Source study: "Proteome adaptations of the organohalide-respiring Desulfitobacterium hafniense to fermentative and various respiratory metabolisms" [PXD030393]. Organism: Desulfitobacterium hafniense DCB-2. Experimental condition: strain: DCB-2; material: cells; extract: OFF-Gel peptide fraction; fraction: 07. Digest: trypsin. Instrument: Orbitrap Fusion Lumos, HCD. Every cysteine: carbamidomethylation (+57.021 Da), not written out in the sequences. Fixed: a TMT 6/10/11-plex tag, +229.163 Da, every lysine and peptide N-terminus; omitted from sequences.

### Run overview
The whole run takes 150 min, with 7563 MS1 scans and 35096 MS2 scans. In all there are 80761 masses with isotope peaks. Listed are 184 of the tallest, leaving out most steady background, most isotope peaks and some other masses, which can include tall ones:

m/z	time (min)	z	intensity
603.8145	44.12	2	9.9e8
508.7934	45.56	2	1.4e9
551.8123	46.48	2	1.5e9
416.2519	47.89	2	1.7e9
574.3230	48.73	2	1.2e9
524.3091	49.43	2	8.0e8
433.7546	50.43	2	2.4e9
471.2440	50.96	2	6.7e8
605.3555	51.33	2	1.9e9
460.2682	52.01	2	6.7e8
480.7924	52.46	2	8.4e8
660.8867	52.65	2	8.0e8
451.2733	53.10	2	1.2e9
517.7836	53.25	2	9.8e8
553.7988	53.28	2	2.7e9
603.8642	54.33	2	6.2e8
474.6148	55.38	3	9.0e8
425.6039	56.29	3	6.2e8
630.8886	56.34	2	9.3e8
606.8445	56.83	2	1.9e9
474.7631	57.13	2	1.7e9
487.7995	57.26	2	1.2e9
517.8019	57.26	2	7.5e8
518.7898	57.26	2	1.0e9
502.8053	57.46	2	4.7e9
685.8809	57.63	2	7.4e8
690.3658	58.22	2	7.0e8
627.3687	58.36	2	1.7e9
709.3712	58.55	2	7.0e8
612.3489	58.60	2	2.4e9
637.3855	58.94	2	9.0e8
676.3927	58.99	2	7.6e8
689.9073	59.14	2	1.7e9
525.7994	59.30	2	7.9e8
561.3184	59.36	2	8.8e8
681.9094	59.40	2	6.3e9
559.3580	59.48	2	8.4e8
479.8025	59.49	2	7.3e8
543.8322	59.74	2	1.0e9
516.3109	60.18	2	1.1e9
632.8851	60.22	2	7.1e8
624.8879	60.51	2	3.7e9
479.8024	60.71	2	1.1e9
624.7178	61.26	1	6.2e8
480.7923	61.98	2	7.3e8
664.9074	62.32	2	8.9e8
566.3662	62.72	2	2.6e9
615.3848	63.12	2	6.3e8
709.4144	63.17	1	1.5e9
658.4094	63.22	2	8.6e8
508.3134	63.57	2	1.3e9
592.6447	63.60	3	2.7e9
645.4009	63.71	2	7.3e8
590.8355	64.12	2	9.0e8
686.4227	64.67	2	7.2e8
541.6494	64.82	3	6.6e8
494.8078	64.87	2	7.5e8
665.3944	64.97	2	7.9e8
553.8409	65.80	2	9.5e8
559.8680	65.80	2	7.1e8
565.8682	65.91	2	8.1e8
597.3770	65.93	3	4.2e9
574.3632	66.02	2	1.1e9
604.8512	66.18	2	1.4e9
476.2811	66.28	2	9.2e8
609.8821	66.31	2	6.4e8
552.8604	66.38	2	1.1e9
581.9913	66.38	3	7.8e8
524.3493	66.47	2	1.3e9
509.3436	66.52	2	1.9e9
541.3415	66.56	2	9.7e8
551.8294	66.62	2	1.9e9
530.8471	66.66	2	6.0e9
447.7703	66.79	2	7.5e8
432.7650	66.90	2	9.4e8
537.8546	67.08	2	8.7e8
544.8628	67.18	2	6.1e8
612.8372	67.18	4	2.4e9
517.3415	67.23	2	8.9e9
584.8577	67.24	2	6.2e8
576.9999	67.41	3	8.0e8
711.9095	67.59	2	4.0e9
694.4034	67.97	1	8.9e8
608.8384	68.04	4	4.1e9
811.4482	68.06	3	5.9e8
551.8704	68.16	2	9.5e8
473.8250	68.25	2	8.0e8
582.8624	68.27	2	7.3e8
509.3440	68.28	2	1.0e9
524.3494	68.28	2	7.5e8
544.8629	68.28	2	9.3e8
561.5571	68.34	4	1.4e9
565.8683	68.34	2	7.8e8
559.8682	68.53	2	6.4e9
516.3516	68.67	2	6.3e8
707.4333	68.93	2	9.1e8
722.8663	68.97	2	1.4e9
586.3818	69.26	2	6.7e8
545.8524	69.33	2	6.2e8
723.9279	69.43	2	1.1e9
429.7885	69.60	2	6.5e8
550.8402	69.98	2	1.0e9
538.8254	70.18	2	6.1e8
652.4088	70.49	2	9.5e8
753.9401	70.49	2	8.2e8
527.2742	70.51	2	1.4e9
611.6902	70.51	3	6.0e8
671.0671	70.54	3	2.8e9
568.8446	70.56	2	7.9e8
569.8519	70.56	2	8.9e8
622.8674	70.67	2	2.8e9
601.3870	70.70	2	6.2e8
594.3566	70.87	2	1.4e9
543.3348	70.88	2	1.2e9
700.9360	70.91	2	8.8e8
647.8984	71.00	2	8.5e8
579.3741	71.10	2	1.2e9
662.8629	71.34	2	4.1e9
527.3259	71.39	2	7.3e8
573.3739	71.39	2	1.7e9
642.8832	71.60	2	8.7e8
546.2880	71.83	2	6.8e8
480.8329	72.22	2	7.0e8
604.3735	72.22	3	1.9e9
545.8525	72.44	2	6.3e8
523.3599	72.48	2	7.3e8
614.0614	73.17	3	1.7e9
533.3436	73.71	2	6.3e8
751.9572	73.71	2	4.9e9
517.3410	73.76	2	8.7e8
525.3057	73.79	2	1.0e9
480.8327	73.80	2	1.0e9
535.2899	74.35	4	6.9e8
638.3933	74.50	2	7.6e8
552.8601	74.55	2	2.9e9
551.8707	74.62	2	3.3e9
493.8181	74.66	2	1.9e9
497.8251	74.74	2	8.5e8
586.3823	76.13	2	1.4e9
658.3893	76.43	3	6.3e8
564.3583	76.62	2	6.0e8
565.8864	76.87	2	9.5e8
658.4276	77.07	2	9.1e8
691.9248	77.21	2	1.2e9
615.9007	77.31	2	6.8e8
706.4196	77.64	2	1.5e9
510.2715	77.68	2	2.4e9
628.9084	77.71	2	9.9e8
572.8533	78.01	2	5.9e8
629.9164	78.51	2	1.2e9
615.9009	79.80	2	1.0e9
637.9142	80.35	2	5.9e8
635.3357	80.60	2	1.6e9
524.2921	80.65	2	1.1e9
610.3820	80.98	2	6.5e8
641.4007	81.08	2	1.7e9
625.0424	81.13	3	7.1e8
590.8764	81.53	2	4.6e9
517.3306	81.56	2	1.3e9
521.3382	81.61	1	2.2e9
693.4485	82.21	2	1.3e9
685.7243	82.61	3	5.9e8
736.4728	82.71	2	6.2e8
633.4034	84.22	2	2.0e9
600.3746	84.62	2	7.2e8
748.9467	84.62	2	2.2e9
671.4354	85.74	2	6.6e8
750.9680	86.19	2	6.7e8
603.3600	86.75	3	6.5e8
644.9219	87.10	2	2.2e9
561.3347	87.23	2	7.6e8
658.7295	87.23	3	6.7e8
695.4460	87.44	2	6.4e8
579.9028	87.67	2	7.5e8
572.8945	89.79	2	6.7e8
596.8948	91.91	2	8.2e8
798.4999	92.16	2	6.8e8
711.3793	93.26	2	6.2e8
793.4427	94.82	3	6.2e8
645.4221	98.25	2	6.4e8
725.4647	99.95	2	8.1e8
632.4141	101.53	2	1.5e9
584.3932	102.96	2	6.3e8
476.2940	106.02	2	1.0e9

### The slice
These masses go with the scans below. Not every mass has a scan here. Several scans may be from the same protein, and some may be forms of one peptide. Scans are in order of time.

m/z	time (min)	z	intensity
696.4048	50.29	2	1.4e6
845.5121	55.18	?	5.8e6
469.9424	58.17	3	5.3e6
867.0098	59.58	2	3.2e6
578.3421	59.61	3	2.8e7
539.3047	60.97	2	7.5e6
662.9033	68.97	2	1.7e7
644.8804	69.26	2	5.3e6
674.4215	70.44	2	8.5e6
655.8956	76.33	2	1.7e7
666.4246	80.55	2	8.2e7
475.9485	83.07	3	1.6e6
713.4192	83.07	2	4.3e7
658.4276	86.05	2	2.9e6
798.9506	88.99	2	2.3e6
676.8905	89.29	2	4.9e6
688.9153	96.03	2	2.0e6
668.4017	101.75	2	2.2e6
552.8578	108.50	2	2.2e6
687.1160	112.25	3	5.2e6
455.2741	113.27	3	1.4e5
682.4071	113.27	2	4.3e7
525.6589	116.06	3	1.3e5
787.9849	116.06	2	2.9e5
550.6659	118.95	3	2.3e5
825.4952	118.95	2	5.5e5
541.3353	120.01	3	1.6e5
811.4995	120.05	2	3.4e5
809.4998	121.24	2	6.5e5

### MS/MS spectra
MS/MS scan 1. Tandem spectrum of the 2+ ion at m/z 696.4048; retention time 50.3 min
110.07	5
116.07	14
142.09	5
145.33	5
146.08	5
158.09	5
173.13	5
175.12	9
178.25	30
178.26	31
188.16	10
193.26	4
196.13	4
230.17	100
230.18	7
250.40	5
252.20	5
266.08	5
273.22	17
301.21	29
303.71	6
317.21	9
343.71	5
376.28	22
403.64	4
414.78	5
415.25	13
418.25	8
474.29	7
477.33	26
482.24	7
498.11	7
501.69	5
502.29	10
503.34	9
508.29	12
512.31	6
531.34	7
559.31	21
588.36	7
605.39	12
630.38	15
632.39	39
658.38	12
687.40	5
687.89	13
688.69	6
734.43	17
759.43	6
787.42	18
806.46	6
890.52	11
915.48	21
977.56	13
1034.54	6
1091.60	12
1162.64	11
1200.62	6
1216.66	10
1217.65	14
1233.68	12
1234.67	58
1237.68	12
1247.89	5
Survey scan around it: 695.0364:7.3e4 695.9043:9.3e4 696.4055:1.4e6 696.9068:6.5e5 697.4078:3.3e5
Interpreted peaks: y1+ +K = 376.28 | y2+ +T = 477.33 | y3+ +Q = 605.39 | y4+ +E = 734.43 | y6+ +GV = 890.52 | y7+ +S = 977.56 | y8+ +N = 1091.60 | b1+ +A = 301.21 | b2+ +N = 415.25 | b3+ +S = 502.29 | b4+ +G = 559.31 | b5+ +V = 658.38 | b6+ +E = 787.42 | b7+ +Q = 915.48 | y3-NH3+ = 588.36 | a1+ = 273.22 | a3+ = 474.29 | a5+ = 630.38 | a6+ = 759.43 | precursor-H2O++ = 687.40 | precursor-NH3++ = 687.89 | tag ion = 230.17
Suggested sequence: ANSGVEQTK 0.99

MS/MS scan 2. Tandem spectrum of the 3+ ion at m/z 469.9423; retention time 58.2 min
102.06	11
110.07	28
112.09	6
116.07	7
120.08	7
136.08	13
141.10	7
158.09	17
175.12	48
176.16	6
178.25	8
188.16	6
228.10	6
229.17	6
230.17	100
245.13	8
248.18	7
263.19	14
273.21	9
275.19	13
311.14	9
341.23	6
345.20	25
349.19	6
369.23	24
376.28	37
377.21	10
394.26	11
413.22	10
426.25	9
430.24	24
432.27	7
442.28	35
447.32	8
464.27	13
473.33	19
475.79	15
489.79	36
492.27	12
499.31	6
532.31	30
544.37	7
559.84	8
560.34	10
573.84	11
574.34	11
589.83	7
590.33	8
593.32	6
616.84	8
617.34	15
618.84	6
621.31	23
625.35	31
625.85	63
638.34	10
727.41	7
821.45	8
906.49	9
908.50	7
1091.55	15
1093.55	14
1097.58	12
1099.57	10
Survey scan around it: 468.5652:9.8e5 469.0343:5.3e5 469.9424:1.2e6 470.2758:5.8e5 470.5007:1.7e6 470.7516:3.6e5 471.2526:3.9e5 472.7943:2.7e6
Interpreted peaks: y1+ +R = 175.12 | y4+ +PAS = 430.24 | y5++ +K = 394.26 | y7++ +FE = 532.31 | b1+ +D = 345.20 | b2+ +F = 492.27 | b3+ +E = 621.31 | b4++ +K = 489.79 | b6++ +PA = 573.84 | y1-NH3+ = 158.09 | y2-NH3+ = 245.13 | y4-NH3+ = 413.22 | a2+ = 464.27 | a3+ = 593.32 | imm E = 102.06 | imm R-NH3 = 112.09 | imm F = 120.08 | tag ion = 230.17 | b6++ isotope = 574.34
Suggested sequence: DFEKPASR 0.99

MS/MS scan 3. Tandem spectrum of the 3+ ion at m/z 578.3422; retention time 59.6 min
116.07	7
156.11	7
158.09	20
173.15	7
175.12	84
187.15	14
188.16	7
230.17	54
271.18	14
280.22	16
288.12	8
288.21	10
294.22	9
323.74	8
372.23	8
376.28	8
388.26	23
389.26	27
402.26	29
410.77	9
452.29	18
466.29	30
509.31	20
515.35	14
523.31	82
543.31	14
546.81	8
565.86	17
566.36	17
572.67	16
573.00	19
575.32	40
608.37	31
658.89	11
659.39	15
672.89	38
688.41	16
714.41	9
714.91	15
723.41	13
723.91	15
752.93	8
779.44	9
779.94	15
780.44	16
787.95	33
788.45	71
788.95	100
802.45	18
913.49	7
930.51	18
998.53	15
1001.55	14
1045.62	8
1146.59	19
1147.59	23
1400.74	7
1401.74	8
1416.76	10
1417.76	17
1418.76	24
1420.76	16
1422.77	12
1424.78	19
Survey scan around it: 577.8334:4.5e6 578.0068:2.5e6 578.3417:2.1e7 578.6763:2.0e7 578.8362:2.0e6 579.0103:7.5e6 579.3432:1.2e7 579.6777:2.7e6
Interpreted peaks: y1+ +R = 175.12 | y2+ +L = 288.21 | y3+ +T = 389.26 | y5+ +GE = 575.32 | y6+ +I = 688.41 | y7+ +N = 802.45 | y8+ +Q = 930.51 | y10+ +SE = 1146.59 | b1++ +K = 294.22 | b3++ +SE = 402.26 | b4++ +Q = 466.29 | b5+ +N = 1045.62 | b5++ = 523.31 | b7++ +IG = 608.37 | b8++ +E = 672.89 | b9++ +T = 723.41 | y1-NH3+ = 158.09 | y2-NH3+ = 271.18 | y3-NH3+ = 372.23 | y8-NH3+ = 913.49 | b9-H2O++ = 714.41 | precursor-NH3+++ = 572.67 | GET internal = 288.12 | tag ion = 230.17 | precursor-NH3+++ isotope = 573.00 | b9-H2O++ isotope = 714.91 | b9++ isotope = 723.91 | y10+ isotope = 1147.59
Suggested sequence: KSEQNIGETLR 0.99

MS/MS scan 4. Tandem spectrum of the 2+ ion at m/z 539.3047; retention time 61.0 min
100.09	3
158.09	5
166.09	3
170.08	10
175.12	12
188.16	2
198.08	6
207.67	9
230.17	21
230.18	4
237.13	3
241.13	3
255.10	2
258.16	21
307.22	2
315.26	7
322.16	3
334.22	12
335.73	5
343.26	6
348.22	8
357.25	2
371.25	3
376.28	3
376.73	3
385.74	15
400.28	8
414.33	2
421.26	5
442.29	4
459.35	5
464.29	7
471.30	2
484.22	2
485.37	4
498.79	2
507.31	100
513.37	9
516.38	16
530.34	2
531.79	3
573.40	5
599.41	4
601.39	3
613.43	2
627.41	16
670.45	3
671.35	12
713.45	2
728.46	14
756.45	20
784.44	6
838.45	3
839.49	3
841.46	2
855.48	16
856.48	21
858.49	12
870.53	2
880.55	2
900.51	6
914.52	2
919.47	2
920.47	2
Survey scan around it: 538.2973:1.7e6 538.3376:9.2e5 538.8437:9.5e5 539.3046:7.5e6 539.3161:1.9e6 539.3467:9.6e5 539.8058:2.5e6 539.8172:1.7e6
Interpreted peaks: y1+ +R = 175.12 | y2+ +M(ox) = 322.16 | b1+ +I = 343.26 | b2+ +G = 400.28 | b3+ +L = 513.37 | b4+ +N = 627.41 | b5+ +E = 756.45 | y1-NH3+ = 158.09 | y2-CH4SO+ = 258.16 | y6-CH4SO+ = 671.35 | b6-CH4SO+ = 839.49 | a1+ = 315.26 | a3+ = 485.37 | a4+ = 599.41 | a5+ = 728.46 | precursor-CH4SO++ = 507.31 | tag ion = 230.17
Suggested sequence: IGLNEM(ox)R 0.99

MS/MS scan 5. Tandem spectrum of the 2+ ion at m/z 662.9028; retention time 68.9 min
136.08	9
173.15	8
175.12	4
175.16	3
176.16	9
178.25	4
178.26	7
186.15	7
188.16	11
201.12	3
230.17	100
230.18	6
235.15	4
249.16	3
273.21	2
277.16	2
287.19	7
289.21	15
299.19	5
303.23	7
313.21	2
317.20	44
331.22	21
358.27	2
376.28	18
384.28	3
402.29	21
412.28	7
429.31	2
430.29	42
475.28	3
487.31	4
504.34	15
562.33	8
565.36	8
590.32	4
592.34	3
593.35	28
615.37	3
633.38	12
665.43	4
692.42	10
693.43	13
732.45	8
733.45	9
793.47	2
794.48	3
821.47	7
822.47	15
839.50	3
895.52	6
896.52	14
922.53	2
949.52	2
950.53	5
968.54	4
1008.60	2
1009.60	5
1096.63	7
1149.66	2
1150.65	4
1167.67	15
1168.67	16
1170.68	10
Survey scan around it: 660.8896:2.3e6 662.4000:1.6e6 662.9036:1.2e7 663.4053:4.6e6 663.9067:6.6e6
Interpreted peaks: y1+ +K = 376.28 | y2+ +Q = 504.34 | y3+ +E = 633.38 | y4+ +V = 732.45 | y5+ +Y = 895.52 | y6+ +I = 1008.60 | b1+ +S = 317.20 | b2+ +I = 430.29 | b3+ +Y = 593.35 | b4+ +V = 692.42 | b5+ +E = 821.47 | b6+ +Q = 949.52 | y1-H2O+ = 358.27 | y2-NH3+ = 487.31 | y3-H2O+ = 615.37 | b2-H2O+ = 412.28 | a1+ = 289.21 | a2+ = 402.29 | a3+ = 565.36 | a5+ = 793.47 | IY-CO internal = 249.16 | IY internal = 277.16 | imm Y = 136.08 | tag ion = 230.17
Suggested sequence: SIYVEQK 0.99

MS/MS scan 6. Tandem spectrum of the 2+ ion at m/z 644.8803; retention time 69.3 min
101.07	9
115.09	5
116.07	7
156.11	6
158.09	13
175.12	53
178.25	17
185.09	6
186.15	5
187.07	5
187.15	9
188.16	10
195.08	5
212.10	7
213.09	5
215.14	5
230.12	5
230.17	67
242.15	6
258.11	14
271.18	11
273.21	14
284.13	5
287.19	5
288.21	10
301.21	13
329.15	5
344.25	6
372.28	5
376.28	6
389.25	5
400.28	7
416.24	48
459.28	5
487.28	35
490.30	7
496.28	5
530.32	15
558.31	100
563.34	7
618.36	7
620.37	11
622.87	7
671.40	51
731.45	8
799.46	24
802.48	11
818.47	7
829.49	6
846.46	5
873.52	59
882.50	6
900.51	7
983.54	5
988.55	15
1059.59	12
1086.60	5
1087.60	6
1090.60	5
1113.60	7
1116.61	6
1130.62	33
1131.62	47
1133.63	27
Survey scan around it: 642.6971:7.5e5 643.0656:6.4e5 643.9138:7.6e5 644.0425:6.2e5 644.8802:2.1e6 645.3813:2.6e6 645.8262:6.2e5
Interpreted peaks: y1+ +R = 175.12 | y2+ +L = 288.21 | y3+ +T = 389.25 | y4+ +T = 490.30 | y5+ +Q = 618.36 | y6+ +I = 731.45 | y7+ +A = 802.48 | y8+ +A = 873.52 | y9+ +D = 988.55 | b1+ +A = 301.21 | b2+ +D = 416.24 | b3+ +A = 487.28 | b4+ +A = 558.31 | b5+ +I = 671.40 | b6+ +Q = 799.46 | b7+ +T = 900.51 | y1-NH3+ = 158.09 | y2-NH3+ = 271.18 | b7-H2O+ = 882.50 | b8-H2O+ = 983.54 | a1+ = 273.21 | a3+ = 459.28 | a4+ = 530.32 | DA internal = 187.07 | TL-CO internal = 187.15 | QT-H2O internal = 212.10 | TL internal = 215.14 | QT internal = 230.12 | IQ internal = 242.15 | DAA internal = 258.11 | imm Q = 101.07 | tag ion = 230.17
Suggested sequence: ADAAIQTTLR 0.99

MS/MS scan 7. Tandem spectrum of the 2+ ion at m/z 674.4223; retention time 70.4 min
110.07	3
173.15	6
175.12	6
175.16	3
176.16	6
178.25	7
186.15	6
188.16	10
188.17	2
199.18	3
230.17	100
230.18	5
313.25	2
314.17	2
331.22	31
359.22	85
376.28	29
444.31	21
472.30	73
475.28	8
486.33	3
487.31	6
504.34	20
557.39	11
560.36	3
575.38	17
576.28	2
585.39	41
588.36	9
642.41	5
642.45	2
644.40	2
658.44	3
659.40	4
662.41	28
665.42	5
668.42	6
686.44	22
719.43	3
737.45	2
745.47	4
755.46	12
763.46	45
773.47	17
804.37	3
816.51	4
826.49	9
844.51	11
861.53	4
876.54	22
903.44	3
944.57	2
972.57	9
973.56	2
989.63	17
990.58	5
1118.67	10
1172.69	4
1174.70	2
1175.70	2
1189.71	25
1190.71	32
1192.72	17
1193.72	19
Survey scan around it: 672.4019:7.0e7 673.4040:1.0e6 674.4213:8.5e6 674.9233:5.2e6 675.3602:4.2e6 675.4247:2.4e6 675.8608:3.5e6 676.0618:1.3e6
Interpreted peaks: y1+ +K = 376.28 | y2+ +Q = 504.34 | y3+ +A = 575.38 | y4+ +S = 662.41 | y5+ +T = 763.46 | y6+ +I = 876.54 | y7+ +L = 989.63 | b1+ +E = 359.22 | b2+ +L = 472.30 | b3+ +I = 585.39 | b4+ +T = 686.44 | b5+ +S = 773.47 | b6+ +A = 844.51 | b7+ +Q = 972.57 | y2-H2O+ = 486.33 | y2-NH3+ = 487.31 | y4-H2O+ = 644.40 | b4-H2O+ = 668.42 | b5-H2O+ = 755.46 | b6-H2O+ = 826.49 | a1+ = 331.22 | a2+ = 444.31 | a3+ = 557.39 | a4+ = 658.44 | a5+ = 745.47 | a6+ = 816.51 | a7+ = 944.57 | precursor-H2O++ = 665.42 | tag ion = 230.17
Suggested sequence: ELITSAQK 0.99

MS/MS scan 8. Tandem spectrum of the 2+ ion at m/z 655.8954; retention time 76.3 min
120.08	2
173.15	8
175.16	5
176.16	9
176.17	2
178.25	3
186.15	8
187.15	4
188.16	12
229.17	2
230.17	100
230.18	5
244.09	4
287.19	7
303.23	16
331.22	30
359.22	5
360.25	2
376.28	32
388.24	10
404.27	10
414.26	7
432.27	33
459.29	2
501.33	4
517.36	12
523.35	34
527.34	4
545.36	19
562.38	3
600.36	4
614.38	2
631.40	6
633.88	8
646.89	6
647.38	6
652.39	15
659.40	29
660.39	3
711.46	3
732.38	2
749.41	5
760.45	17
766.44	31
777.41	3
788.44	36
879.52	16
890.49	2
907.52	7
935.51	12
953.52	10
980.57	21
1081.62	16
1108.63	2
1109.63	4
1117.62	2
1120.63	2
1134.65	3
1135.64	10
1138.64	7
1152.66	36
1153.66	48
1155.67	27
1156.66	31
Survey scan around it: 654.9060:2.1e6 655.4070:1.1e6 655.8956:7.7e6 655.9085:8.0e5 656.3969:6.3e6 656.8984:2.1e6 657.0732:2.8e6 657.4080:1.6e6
Interpreted peaks: y1+ +K = 376.28 | y2+ +F = 523.35 | y3+ +E = 652.39 | y4+ +N = 766.44 | y5+ +L = 879.52 | y6+ +T = 980.57 | b1+ +T = 331.22 | b2+ +T = 432.27 | b3+ +L = 545.36 | b4+ +N = 659.40 | b5+ +E = 788.44 | b6+ +F = 935.51 | y4-NH3+ = 749.41 | b2-H2O+ = 414.26 | b3-H2O+ = 527.34 | a1+ = 303.23 | a2+ = 404.27 | a3+ = 517.36 | a4+ = 631.40 | a5+ = 760.45 | a6+ = 907.52 | precursor-H2O++ = 646.89 | precursor-NH3++ = 647.38 | NE internal = 244.09 | imm F = 120.08 | tag ion = 230.17
Suggested sequence: TTLNEFK 0.99

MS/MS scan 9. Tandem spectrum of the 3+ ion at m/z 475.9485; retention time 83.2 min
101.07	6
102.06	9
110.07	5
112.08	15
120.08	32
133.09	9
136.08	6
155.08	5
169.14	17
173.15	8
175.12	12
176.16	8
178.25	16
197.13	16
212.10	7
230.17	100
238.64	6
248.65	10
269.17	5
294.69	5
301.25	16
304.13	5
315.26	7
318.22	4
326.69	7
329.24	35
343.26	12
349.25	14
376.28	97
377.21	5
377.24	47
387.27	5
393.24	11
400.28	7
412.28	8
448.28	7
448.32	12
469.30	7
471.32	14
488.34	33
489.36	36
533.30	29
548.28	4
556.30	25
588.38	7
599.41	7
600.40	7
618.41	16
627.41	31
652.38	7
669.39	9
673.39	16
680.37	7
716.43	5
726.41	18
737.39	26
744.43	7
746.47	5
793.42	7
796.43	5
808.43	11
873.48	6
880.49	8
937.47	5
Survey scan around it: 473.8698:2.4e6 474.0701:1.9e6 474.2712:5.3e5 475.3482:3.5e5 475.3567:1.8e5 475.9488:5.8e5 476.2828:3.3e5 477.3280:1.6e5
Interpreted peaks: y1+ +K = 376.28 | y2+ +I = 489.36 | y3+ +E = 618.41 | y5+ +GA = 746.47 | b1+ +V = 329.24 | b3+ +M(ox)G = 533.30 | b4+ +F = 680.37 | b5+ +G = 737.39 | b6+ +A = 808.43 | b7+ +E = 937.47 | y3-H2O+ = 600.40 | b2-CH4SO+ = 412.28 | b3-CH4SO+ = 469.30 | b5-CH4SO+ = 673.39 | b6-CH4SO+ = 744.43 | b7-CH4SO+ = 873.48 | a1+ = 301.25 | a2+ = 448.28 | a4+ = 652.38 | imm E = 102.06 | imm F = 120.08 | tag ion = 230.17
Suggested sequence: VM(ox)GFGAEIK 0.99

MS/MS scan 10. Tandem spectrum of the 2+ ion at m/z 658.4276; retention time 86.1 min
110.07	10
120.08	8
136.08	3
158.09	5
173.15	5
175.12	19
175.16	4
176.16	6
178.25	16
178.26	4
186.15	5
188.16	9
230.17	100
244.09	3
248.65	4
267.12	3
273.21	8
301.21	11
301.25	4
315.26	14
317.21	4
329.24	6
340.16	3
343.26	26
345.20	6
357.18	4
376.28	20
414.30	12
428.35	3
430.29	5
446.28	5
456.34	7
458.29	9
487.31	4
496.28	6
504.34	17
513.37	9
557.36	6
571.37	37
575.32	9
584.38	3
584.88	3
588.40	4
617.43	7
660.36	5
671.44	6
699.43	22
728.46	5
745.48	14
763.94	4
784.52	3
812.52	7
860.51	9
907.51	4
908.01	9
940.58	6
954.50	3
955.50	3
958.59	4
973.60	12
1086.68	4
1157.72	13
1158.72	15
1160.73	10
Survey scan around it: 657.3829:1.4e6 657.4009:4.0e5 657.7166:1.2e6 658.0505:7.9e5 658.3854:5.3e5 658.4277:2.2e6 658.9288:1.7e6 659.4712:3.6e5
Interpreted peaks: y1+ +K = 376.28 | y2+ +Q = 504.34 | y3+ +I = 617.43 | y4+ +Q = 745.48 | y5+ +D = 860.51 | y6+ +L = 973.60 | b1+ +L = 343.26 | b2+ +L = 456.34 | b3+ +D = 571.37 | b4+ +Q = 699.43 | b5+ +I = 812.52 | b6+ +Q = 940.58 | y2-NH3+ = 487.31 | y4-NH3+ = 728.46 | a1+ = 315.26 | a2+ = 428.35 | a4+ = 671.44 | a5+ = 784.52 | LDQ internal = 357.18 | tag ion = 230.17
Suggested sequence: LLDQIQK 0.99

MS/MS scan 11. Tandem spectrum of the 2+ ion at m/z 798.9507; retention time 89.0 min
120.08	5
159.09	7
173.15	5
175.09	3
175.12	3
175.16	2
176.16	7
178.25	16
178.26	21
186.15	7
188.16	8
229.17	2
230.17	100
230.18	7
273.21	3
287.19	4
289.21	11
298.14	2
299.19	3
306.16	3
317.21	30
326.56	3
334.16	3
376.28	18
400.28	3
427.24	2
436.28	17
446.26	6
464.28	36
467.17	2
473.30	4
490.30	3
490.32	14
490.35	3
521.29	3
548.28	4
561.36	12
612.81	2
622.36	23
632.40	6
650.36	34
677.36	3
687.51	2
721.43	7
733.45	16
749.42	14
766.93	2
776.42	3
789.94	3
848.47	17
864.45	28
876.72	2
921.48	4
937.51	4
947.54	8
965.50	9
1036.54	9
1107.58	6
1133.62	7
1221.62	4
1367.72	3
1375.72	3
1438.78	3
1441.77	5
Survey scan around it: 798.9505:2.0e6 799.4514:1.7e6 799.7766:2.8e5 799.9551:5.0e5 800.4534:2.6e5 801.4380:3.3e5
Interpreted peaks: y1+ +K = 376.28 | y2+ +N = 490.32 | y3+ +A = 561.36 | y4+ +A = 632.40 | y5+ +T = 733.45 | y6+ +D = 848.47 | y7+ +V = 947.54 | y8+ +W = 1133.62 | b1+ +S = 317.21 | b2+ +F = 464.28 | b3+ +W = 650.36 | b4+ +V = 749.42 | b5+ +D = 864.45 | b6+ +T = 965.50 | b7+ +A = 1036.54 | b8+ +A = 1107.58 | b9+ +N = 1221.62 | y2-NH3+ = 473.30 | b2-H2O+ = 446.26 | a1+ = 289.21 | a2+ = 436.28 | a3+ = 622.36 | a4+ = 721.43 | a6+ = 937.51 | precursor-H2O++ = 789.94 | FW-CO internal = 306.16 | FW internal = 334.16 | imm F = 120.08 | imm W = 159.09 | tag ion = 230.17
Suggested sequence: SFWVDTAANK 0.99

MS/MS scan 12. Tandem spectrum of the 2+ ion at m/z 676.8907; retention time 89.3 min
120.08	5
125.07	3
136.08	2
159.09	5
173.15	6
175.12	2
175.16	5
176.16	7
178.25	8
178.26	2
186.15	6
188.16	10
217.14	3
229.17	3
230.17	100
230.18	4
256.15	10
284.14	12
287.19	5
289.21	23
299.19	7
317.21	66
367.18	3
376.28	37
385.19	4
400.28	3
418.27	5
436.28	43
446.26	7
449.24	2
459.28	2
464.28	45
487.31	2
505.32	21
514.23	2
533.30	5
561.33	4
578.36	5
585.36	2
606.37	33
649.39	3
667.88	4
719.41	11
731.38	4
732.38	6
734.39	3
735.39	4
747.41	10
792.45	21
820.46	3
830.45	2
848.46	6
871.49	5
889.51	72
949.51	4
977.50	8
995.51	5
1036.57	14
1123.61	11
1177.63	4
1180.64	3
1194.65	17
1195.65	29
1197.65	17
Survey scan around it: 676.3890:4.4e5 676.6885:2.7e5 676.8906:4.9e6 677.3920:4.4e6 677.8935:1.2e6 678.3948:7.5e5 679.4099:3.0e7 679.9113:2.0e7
Interpreted peaks: y1+ +K = 376.28 | y2+ +E = 505.32 | y3+ +T = 606.37 | y4+ +W = 792.45 | y5+ +P = 889.51 | y6+ +F = 1036.57 | b1+ +S = 317.21 | b2+ +F = 464.28 | b3+ +P = 561.33 | b4+ +W = 747.41 | b5+ +T = 848.46 | b6+ +E = 977.50 | y2-H2O+ = 487.31 | y5-H2O+ = 871.49 | b2-H2O+ = 446.26 | b5-H2O+ = 830.45 | a1+ = 289.21 | a2+ = 436.28 | a4+ = 719.41 | a5+ = 820.46 | a6+ = 949.51 | precursor-H2O++ = 667.88 | PW-CO internal = 256.15 | PW internal = 284.14 | PWT-H2O internal = 367.18 | PWT internal = 385.19 | PWTE internal = 514.23 | imm F = 120.08 | imm W = 159.09 | tag ion = 230.17
Suggested sequence: SFPWTEK 0.99

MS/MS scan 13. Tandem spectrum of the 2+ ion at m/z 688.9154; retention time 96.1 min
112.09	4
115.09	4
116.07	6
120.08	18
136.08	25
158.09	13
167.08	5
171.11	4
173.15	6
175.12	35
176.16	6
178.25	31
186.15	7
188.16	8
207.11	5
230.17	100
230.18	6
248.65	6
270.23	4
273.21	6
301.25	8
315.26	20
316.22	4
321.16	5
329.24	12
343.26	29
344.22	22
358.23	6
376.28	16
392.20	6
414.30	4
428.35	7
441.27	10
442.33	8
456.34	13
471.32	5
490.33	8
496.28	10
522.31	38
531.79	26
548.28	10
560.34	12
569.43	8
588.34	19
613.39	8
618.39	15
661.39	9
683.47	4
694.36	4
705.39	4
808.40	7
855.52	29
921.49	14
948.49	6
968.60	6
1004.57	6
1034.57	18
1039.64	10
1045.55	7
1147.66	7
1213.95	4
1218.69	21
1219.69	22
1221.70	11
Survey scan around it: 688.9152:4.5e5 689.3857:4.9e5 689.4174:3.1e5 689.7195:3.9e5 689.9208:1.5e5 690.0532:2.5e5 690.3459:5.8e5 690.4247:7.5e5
Interpreted peaks: y1+ +R = 175.12 | y4+ +LAY = 522.31 | y6+ +GD = 694.36 | y7+ +N = 808.40 | y8+ +L = 921.49 | y9+ +L = 1034.57 | b1+ +L = 343.26 | b2+ +L = 456.34 | b3+ +L = 569.43 | b4+ +N = 683.47 | b6+ +GD = 855.52 | b7+ +L = 968.60 | b8+ +A = 1039.64 | y1-NH3+ = 158.09 | y2-NH3+ = 321.16 | y3-NH3+ = 392.20 | a1+ = 315.26 | a2+ = 428.35 | imm R-NH3 = 112.09 | imm Y = 136.08 | tag ion = 230.17
Suggested sequence: LLLNGDLAYR 0.99

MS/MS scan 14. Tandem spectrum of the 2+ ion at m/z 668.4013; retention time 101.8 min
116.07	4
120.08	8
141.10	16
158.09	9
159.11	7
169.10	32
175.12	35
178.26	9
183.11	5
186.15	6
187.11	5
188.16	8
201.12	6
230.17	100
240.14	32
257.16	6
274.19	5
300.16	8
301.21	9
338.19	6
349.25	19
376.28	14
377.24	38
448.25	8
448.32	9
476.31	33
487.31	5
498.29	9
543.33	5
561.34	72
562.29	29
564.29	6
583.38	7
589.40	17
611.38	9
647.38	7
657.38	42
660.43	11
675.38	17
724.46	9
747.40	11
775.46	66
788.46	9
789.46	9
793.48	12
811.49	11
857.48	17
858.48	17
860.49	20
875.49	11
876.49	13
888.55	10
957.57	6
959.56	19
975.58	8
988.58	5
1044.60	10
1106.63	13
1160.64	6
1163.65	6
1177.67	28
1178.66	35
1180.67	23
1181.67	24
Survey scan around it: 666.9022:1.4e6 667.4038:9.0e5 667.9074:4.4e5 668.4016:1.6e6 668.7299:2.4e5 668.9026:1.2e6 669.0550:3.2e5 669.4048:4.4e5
Interpreted peaks: y1+ +R = 175.12 | y2+ +V = 274.19 | y5+ +LSS = 561.34 | y7+ +AD = 747.40 | y8+ +I = 860.49 | y9+ +V = 959.56 | b1+ +F = 377.24 | b2+ +V = 476.31 | b3+ +I = 589.40 | b4+ +A = 660.43 | b5+ +D = 775.46 | b6+ +L = 888.55 | b7+ +S = 975.58 | y1-NH3+ = 158.09 | y2-NH3+ = 257.16 | y5-H2O+ = 543.33 | b7-H2O+ = 957.57 | b8-H2O+ = 1044.60 | a1+ = 349.25 | a2+ = 448.32 | IAD internal = 300.16 | imm F = 120.08 | tag ion = 230.17
Suggested sequence: FVIADLSSVR 0.99

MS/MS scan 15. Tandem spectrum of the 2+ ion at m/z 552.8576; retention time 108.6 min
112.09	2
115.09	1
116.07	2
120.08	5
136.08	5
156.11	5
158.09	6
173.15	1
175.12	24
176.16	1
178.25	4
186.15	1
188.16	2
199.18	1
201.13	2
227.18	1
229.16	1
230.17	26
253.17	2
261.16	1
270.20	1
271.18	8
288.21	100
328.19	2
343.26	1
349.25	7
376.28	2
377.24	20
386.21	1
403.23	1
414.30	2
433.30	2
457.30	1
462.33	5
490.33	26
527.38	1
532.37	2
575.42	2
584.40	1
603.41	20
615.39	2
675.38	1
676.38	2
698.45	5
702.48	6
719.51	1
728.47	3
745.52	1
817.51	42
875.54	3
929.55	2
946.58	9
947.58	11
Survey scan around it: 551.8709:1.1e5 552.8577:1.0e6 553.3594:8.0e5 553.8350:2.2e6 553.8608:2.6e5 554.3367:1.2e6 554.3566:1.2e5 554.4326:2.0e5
Interpreted peaks: y1+ +R = 175.12 | y2+ +L = 288.21 | y3+ +D = 403.23 | y5+ +IV = 615.39 | y6+ +L = 728.47 | b1+ +F = 377.24 | b2+ +L = 490.33 | b3+ +I = 603.41 | b4+ +V = 702.48 | b5+ +D = 817.51 | y1-NH3+ = 158.09 | y2-H2O+ = 270.20 | y2-NH3+ = 271.18 | y3-NH3+ = 386.21 | a1+ = 349.25 | a2+ = 462.33 | a3+ = 575.42 | LI-CO internal = 199.18 | LI internal = 227.18 | IVD internal = 328.19 | imm R-NH3 = 112.09 | imm F = 120.08 | tag ion = 230.17
Suggested sequence: FLIVDLR 0.99

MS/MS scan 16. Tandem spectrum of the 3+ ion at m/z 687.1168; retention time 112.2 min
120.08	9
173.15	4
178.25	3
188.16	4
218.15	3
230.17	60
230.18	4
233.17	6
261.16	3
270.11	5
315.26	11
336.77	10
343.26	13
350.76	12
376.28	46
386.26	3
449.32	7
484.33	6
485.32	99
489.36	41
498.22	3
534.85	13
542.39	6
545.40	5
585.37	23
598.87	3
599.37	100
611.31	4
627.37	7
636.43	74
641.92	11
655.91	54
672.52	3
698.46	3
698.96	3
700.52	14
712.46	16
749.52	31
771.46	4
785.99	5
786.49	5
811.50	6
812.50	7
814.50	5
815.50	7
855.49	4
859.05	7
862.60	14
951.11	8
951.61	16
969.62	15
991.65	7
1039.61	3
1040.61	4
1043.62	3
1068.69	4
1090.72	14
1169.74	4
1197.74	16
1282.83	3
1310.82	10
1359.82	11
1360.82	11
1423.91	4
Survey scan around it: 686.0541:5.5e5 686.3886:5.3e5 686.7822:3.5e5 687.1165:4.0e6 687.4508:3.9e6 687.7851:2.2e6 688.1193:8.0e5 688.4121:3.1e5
Interpreted peaks: y1+ +K = 376.28 | y2+ +L = 489.36 | y3+ +F = 636.43 | y4+ +I = 749.52 | y5+ +L = 862.60 | y6+ +E = 991.65 | y7+ +V = 1090.72 | y10+ +PGD = 1359.82 | y11++ +K = 859.05 | b1+ +I = 343.26 | b2+ +K = 700.52 | b2++ = 350.76 | b5+ +PGD = 969.62 | b5++ = 485.32 | b6+ +V = 1068.69 | b6++ = 534.85 | b7+ +E = 1197.74 | b7++ = 599.37 | b8+ +L = 1310.82 | b8++ = 655.91 | b9+ +I = 1423.91 | b9++ = 712.46 | b10++ +F = 785.99 | b5-H2O+ = 951.61 | a1+ = 315.26 | a2+ = 672.52 | a7+ = 1169.74 | a8+ = 1282.83 | IF-CO internal = 233.17 | IF internal = 261.16 | PGD internal = 270.11 | PGDVE internal = 498.22 | PGDVEL internal = 611.31 | KPGD internal = 627.37 | imm F = 120.08 | tag ion = 230.17 | b10++ isotope = 786.49 | y10+ isotope = 1360.82
Suggested sequence: IKPGDVELIFLK 0.99

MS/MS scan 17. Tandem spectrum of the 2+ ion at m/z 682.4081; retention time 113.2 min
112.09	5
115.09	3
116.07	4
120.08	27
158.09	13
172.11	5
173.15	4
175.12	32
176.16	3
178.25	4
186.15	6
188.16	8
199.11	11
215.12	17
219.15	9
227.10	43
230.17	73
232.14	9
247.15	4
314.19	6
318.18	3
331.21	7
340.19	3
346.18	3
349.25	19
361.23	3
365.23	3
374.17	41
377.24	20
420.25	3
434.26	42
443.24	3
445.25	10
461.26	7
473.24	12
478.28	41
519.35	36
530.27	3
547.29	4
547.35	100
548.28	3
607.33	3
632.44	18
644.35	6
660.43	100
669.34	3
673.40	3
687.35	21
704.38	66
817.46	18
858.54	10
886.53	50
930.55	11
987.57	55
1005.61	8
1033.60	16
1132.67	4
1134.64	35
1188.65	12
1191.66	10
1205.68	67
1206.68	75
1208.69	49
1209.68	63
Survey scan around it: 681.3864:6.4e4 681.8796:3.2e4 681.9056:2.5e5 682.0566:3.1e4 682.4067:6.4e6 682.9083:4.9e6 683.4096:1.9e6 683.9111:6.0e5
Interpreted peaks: y1+ +R = 175.12 | y2+ +G = 232.14 | y3+ +V = 331.21 | y4+ +F = 478.28 | y5+ +E = 607.33 | y6+ +P = 704.38 | y7+ +I = 817.46 | y8+ +L = 930.55 | y9+ +G = 987.57 | b1+ +F = 377.24 | b2+ +G = 434.26 | b3+ +L = 547.35 | b4+ +I = 660.43 | b6+ +PE = 886.53 | b7+ +F = 1033.60 | b8+ +V = 1132.67 | y1-NH3+ = 158.09 | y2-NH3+ = 215.12 | y3-NH3+ = 314.19 | y4-NH3+ = 461.26 | y6-NH3+ = 687.35 | a1+ = 349.25 | a3+ = 519.35 | a4+ = 632.44 | a6+ = 858.54 | a7+ = 1005.61 | precursor-H2O++ = 673.40 | PE-CO internal = 199.11 | FV-CO internal = 219.15 | PE internal = 227.10 | FV internal = 247.15 | IPE internal = 340.19 | PEF internal = 374.17 | PEFV internal = 473.24 | PEFVG internal = 530.27 | imm R-NH3 = 112.09 | imm F = 120.08 | tag ion = 230.17
Suggested sequence: FGLIPEFVGR 0.99

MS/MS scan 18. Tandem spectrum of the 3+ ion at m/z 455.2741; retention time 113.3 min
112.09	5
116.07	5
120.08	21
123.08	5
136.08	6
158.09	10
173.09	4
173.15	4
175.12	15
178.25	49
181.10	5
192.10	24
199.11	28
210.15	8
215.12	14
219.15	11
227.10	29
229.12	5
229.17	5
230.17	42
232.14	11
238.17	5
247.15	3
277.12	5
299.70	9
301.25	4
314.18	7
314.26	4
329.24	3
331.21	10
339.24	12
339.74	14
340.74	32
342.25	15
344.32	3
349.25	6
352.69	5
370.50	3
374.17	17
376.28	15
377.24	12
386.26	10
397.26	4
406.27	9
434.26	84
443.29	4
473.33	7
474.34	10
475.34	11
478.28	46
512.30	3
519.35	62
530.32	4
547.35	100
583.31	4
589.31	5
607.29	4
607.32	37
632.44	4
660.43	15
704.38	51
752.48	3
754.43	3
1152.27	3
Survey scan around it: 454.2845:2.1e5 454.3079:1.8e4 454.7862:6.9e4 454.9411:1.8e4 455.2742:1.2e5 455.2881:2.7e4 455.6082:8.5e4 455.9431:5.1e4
The same neutral mass as scan 17, at another charge and at about the same time. Recurring here: scan 17's b3+, b4+, y1+, y2+, y3+, y4+, y5+ and y6+.
Interpreted peaks: y1+ +R = 175.12 | y2+ +G = 232.14 | y3+ +V = 331.21 | y4+ +F = 478.28 | y5+ +E = 607.32 | y6+ +P = 704.38 | y6++ = 352.69 | b1+ +F = 377.24 | b2+ +G = 434.26 | b3+ +L = 547.35 | b4+ +I = 660.43 | y1-NH3+ = 158.09 | y2-NH3+ = 215.12 | y3-NH3+ = 314.18 | y5-H2O+ = 589.31 | a1+ = 349.25 | a2+ = 406.27 | a3+ = 519.35 | a4+ = 632.44 | PE-CO internal = 199.11 | FV-CO internal = 219.15 | PE internal = 227.10 | FV internal = 247.15 | EF internal = 277.12 | PEF internal = 374.17 | imm R-NH3 = 112.09 | imm F = 120.08 | tag ion = 230.17
Suggested sequence: FGLIPEFVGR 0.99

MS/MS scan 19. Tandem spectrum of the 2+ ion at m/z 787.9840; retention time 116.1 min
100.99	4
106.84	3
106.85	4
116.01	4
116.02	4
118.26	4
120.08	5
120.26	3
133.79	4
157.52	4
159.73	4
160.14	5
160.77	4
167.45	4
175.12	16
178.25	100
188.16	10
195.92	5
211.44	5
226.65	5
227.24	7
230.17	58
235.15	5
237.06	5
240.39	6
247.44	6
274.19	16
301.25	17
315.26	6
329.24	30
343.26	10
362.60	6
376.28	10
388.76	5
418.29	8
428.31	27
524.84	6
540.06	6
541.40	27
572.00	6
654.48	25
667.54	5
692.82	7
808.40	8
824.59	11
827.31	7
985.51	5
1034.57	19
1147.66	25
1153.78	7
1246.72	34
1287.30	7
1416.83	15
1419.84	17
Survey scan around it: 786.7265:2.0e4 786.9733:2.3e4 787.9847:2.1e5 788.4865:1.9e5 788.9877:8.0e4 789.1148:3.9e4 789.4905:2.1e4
Interpreted peaks: y1+ +R = 175.12 | y2+ +V = 274.19 | y7+ = 808.40 | y9+ +IL = 1034.57 | y10+ +L = 1147.66 | y11+ +V = 1246.72 | b1+ +V = 329.24 | b2+ +V = 428.31 | b3+ +L = 541.40 | b4+ +I = 654.48 | b6+ +LG = 824.59 | a1+ = 301.25 | imm F = 120.08 | tag ion = 230.17
Suggested sequence: VVLILGNFSEVR 0.98

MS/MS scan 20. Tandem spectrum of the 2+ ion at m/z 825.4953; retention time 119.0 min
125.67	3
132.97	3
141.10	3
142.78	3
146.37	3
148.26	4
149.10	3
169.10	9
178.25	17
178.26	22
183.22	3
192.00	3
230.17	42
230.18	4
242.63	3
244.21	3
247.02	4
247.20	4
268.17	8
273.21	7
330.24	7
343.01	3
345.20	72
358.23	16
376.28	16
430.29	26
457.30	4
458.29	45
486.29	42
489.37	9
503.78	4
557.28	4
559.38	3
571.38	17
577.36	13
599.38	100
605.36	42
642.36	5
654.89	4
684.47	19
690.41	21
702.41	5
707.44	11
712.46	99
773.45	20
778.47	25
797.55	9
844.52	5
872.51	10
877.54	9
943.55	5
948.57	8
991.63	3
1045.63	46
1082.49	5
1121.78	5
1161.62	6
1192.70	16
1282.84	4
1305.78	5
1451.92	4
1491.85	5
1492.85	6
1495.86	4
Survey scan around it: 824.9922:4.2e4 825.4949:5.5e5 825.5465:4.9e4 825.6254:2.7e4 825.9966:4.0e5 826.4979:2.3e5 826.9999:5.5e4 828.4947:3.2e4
Interpreted peaks: y1+ +K = 376.28 | y2+ +L = 489.37 | y3+ +W(diox) = 707.44 | y4+ +A = 778.47 | y5+ +V = 877.54 | y6+ +A = 948.57 | y7+ +P = 1045.63 | y8+ +F = 1192.70 | b1+ +D = 345.20 | b2+ +I = 458.29 | b3+ +F = 605.36 | b4+ +P = 702.41 | b5+ +A = 773.45 | b6+ +V = 872.51 | b7+ +A = 943.55 | b8+ +W(diox) = 1161.62 | y3-NH3+ = 690.41 | a2+ = 430.29 | a3+ = 577.36 | a6+ = 844.52 | PA-CO internal = 141.10 | PA internal = 169.10 | PAV internal = 268.17 | PAVAW(diox) internal = 557.28 | tag ion = 230.17
Suggested sequence: DIFPAVAW(diox)LK 0.90

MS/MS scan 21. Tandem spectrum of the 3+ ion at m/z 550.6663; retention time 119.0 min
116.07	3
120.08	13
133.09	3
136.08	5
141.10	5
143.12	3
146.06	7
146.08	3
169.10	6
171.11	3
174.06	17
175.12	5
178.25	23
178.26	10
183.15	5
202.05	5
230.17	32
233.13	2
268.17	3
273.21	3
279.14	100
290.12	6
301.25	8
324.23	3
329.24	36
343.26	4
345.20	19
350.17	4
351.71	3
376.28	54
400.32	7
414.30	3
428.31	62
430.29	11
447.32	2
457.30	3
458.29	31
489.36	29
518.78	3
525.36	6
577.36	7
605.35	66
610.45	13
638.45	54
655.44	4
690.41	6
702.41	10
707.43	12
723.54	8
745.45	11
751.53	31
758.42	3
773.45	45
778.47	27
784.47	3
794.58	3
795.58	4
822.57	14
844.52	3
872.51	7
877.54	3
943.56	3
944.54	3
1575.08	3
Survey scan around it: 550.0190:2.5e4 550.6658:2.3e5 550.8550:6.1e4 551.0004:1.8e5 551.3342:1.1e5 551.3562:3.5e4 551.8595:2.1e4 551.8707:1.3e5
Same neutral mass as scan 20, at another charge and at about the same time. Shared peaks include that scan's b5+, b6+, b7+, y1+, y2+, y3+, y4+ and y5+.
Interpreted peaks: y1+ +K = 376.28 | y2+ +L = 489.36 | y3+ +W(diox) = 707.43 | y4+ +A = 778.47 | y5+ +V = 877.54 | b1+ +D = 345.20 | b2+ +I = 458.29 | b3+ +F = 605.35 | b4+ +P = 702.41 | b5+ +A = 773.45 | b6+ +V = 872.51 | b7+ +A = 943.56 | y3-NH3+ = 690.41 | a2+ = 430.29 | a3+ = 577.36 | a5+ = 745.45 | a6+ = 844.52 | PAV internal = 268.17 | imm F = 120.08 | tag ion = 230.17
Suggested sequence: DIFPAVAW(diox)LK 0.90

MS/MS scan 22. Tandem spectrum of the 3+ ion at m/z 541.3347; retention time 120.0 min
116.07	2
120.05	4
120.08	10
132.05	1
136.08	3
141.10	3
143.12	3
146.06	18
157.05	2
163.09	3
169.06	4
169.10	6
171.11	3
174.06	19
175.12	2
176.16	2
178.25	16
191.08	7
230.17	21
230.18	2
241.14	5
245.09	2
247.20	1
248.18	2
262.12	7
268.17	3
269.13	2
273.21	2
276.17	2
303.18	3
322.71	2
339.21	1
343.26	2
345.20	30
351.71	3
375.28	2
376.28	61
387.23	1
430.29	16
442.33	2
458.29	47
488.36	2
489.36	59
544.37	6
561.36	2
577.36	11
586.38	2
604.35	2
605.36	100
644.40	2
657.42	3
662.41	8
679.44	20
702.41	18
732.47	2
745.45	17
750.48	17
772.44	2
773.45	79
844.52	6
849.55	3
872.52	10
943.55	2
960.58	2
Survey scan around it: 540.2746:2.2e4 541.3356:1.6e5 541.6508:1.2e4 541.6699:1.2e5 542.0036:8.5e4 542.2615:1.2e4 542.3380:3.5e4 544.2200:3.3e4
Compared with scan 20, the neutral mass is about 27.99 Da lighter. Recurring here: scan 20's b2+, b3+, b4+, b5+, b6+, b7+, y1+ and y2+. Moved by the same mass: that scan's y3+ to 679.44, y4+ to 750.48, y5+ to 849.55.
Interpreted peaks: y1+ +K = 376.28 | y2+ +L = 489.36 | y3+ +W(kyn) = 679.44 | y4+ +A = 750.48 | y5+ +V = 849.55 | b1+ +D = 345.20 | b2+ +I = 458.29 | b3+ +F = 605.36 | b4+ +P = 702.41 | b5+ +A = 773.45 | b6+ +V = 872.52 | b7+ +A = 943.55 | y3-NH3+ = 662.41 | y4-H2O+ = 732.47 | a2+ = 430.29 | a3+ = 577.36 | a5+ = 745.45 | a6+ = 844.52 | PA-CO internal = 141.10 | AV-CO internal = 143.12 | PA internal = 169.10 | AV internal = 171.11 | AW(kyn) internal = 262.12 | PAV internal = 268.17 | PAVA internal = 339.21 | imm F = 120.08 | tag ion = 230.17
Suggested sequence: DIFPAVAW(kyn)LK 0.90

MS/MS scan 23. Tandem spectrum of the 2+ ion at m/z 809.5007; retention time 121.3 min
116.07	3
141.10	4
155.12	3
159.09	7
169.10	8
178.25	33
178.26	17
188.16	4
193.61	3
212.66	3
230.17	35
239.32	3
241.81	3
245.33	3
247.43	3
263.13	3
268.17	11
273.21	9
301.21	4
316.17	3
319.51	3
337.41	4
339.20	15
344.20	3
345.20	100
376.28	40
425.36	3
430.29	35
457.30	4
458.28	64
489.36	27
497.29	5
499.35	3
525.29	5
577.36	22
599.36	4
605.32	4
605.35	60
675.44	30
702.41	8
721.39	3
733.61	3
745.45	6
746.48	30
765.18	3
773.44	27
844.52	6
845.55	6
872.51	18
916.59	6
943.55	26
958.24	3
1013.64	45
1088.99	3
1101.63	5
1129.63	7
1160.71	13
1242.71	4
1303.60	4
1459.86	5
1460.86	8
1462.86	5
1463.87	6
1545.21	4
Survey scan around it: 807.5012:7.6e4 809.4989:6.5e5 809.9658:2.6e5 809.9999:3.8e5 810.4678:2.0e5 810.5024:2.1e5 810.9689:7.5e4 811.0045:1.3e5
Against scan 22, the neutral mass is about 4.00 Da lighter. Shared peaks include scan 22's b2+, b3+, b4+, b5+, b6+, b7+, y1+ and y2+. Shifted by that mass: scan 22's y3+ to 675.44, y4+ to 746.48, y5+ to 845.55.
Interpreted peaks: y1+ +K = 376.28 | y2+ +L = 489.36 | y3+ +W = 675.44 | y4+ +A = 746.48 | y5+ +V = 845.55 | y6+ +A = 916.59 | y7+ +P = 1013.64 | y8+ +F = 1160.71 | b1+ +D = 345.20 | b2+ +I = 458.28 | b3+ +F = 605.35 | b4+ +P = 702.41 | b5+ +A = 773.44 | b6+ +V = 872.51 | b7+ +A = 943.55 | b8+ +W = 1129.63 | b9+ +L = 1242.71 | a2+ = 430.29 | a3+ = 577.36 | a5+ = 745.45 | a6+ = 844.52 | a8+ = 1101.63 | PA-CO internal = 141.10 | PA internal = 169.10 | PAV internal = 268.17 | FPA internal = 316.17 | PAVA internal = 339.20 | PAVAW internal = 525.29 | imm W = 159.09 | tag ion = 230.17
Suggested sequence: DIFPAVAWLK 0.99

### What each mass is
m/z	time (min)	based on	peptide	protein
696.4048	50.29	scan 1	ANSGVEQTK	cbiN
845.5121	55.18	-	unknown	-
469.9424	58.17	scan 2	DFEKPASR	Pentapeptide repeat protein (B8FXQ2)
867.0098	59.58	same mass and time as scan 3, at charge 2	KSEQNIGETLR	clpX
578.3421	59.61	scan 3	KSEQNIGETLR	clpX
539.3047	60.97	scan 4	IGLNEM(ox)R	tRNA-dihydrouridine synthase (B8FZE6)
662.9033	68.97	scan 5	SIYVEQK	phospholipase D (B8FYT7)
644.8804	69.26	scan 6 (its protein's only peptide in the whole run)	ADAAIQTTLR	DUF401 family protein (B8FYK4) (rests on one peptide)
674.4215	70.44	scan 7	ELITSAQK	phospholipase D (B8FYT7)
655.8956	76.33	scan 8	TTLNEFK	phospholipase D (B8FYT7)
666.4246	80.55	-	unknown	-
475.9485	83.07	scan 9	VM(ox)GFGAEIK	clpX
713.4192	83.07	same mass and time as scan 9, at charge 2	VM(ox)GFGAEIK	clpX
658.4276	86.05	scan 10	LLDQIQK	phospholipase D (B8FYT7)
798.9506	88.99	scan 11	SFWVDTAANK	rplW
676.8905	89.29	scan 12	SFPWTEK	phospholipase D (B8FYT7)
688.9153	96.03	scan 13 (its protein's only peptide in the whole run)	LLLNGDLAYR	DUF1694 domain-containing protein (B8FTX5) (rests on one peptide)
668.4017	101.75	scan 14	FVIADLSSVR	Pentapeptide repeat protein (B8FXQ2)
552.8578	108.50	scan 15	FLIVDLR	phospholipase D (B8FYT7)
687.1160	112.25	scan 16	IKPGDVELIFLK	Glyoxalase/bleomycin resistance protein/dioxygenase (B8G272)
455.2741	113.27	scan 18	FGLIPEFVGR	clpX
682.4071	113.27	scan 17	FGLIPEFVGR	clpX
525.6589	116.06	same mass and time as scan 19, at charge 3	VVLILGNFSEVR	Pentapeptide repeat protein (B8FXQ2)
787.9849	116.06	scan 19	VVLILGNFSEVR	Pentapeptide repeat protein (B8FXQ2)
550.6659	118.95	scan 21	DIFPAVAW(diox)LK	Glyoxalase/bleomycin resistance protein/dioxygenase (B8G272)
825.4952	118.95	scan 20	DIFPAVAW(diox)LK	Glyoxalase/bleomycin resistance protein/dioxygenase (B8G272)
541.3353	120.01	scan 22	DIFPAVAW(kyn)LK	Glyoxalase/bleomycin resistance protein/dioxygenase (B8G272)
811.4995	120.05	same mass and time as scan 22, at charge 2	DIFPAVAW(kyn)LK	Glyoxalase/bleomycin resistance protein/dioxygenase (B8G272)
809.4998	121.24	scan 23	DIFPAVAWLK	Glyoxalase/bleomycin resistance protein/dioxygenase (B8G272)

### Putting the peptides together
- Scans 2, 14 and 19: 3 peptides of Pentapeptide repeat protein (Dhaf_4656, B8FXQ2). These scans cover residues 221-232, 254-261 and 276-285 of its 357 residues.
- Scans 3, 9, 17 and 18: 3 peptides of ATP-dependent Clp protease ATP-binding subunit ClpX (clpX, B8FVI0). These scans cover residues 263-271, 273-283 and 293-302 of its 421 residues.
- Scans 5, 7, 8, 10, 12 and 15: 6 peptides of phospholipase D (Dhaf_2987, B8FYT7). These scans cover residues 56-70, 104-110, 131-137, 143-149 and 210-216 of its 349 residues.
- Scans 16, 20, 21, 22 and 23: 2 peptides of Glyoxalase/bleomycin resistance protein/dioxygenase (Dhaf_1334, B8G272). These scans cover residues 39-50 and 81-90 of its 126 residues.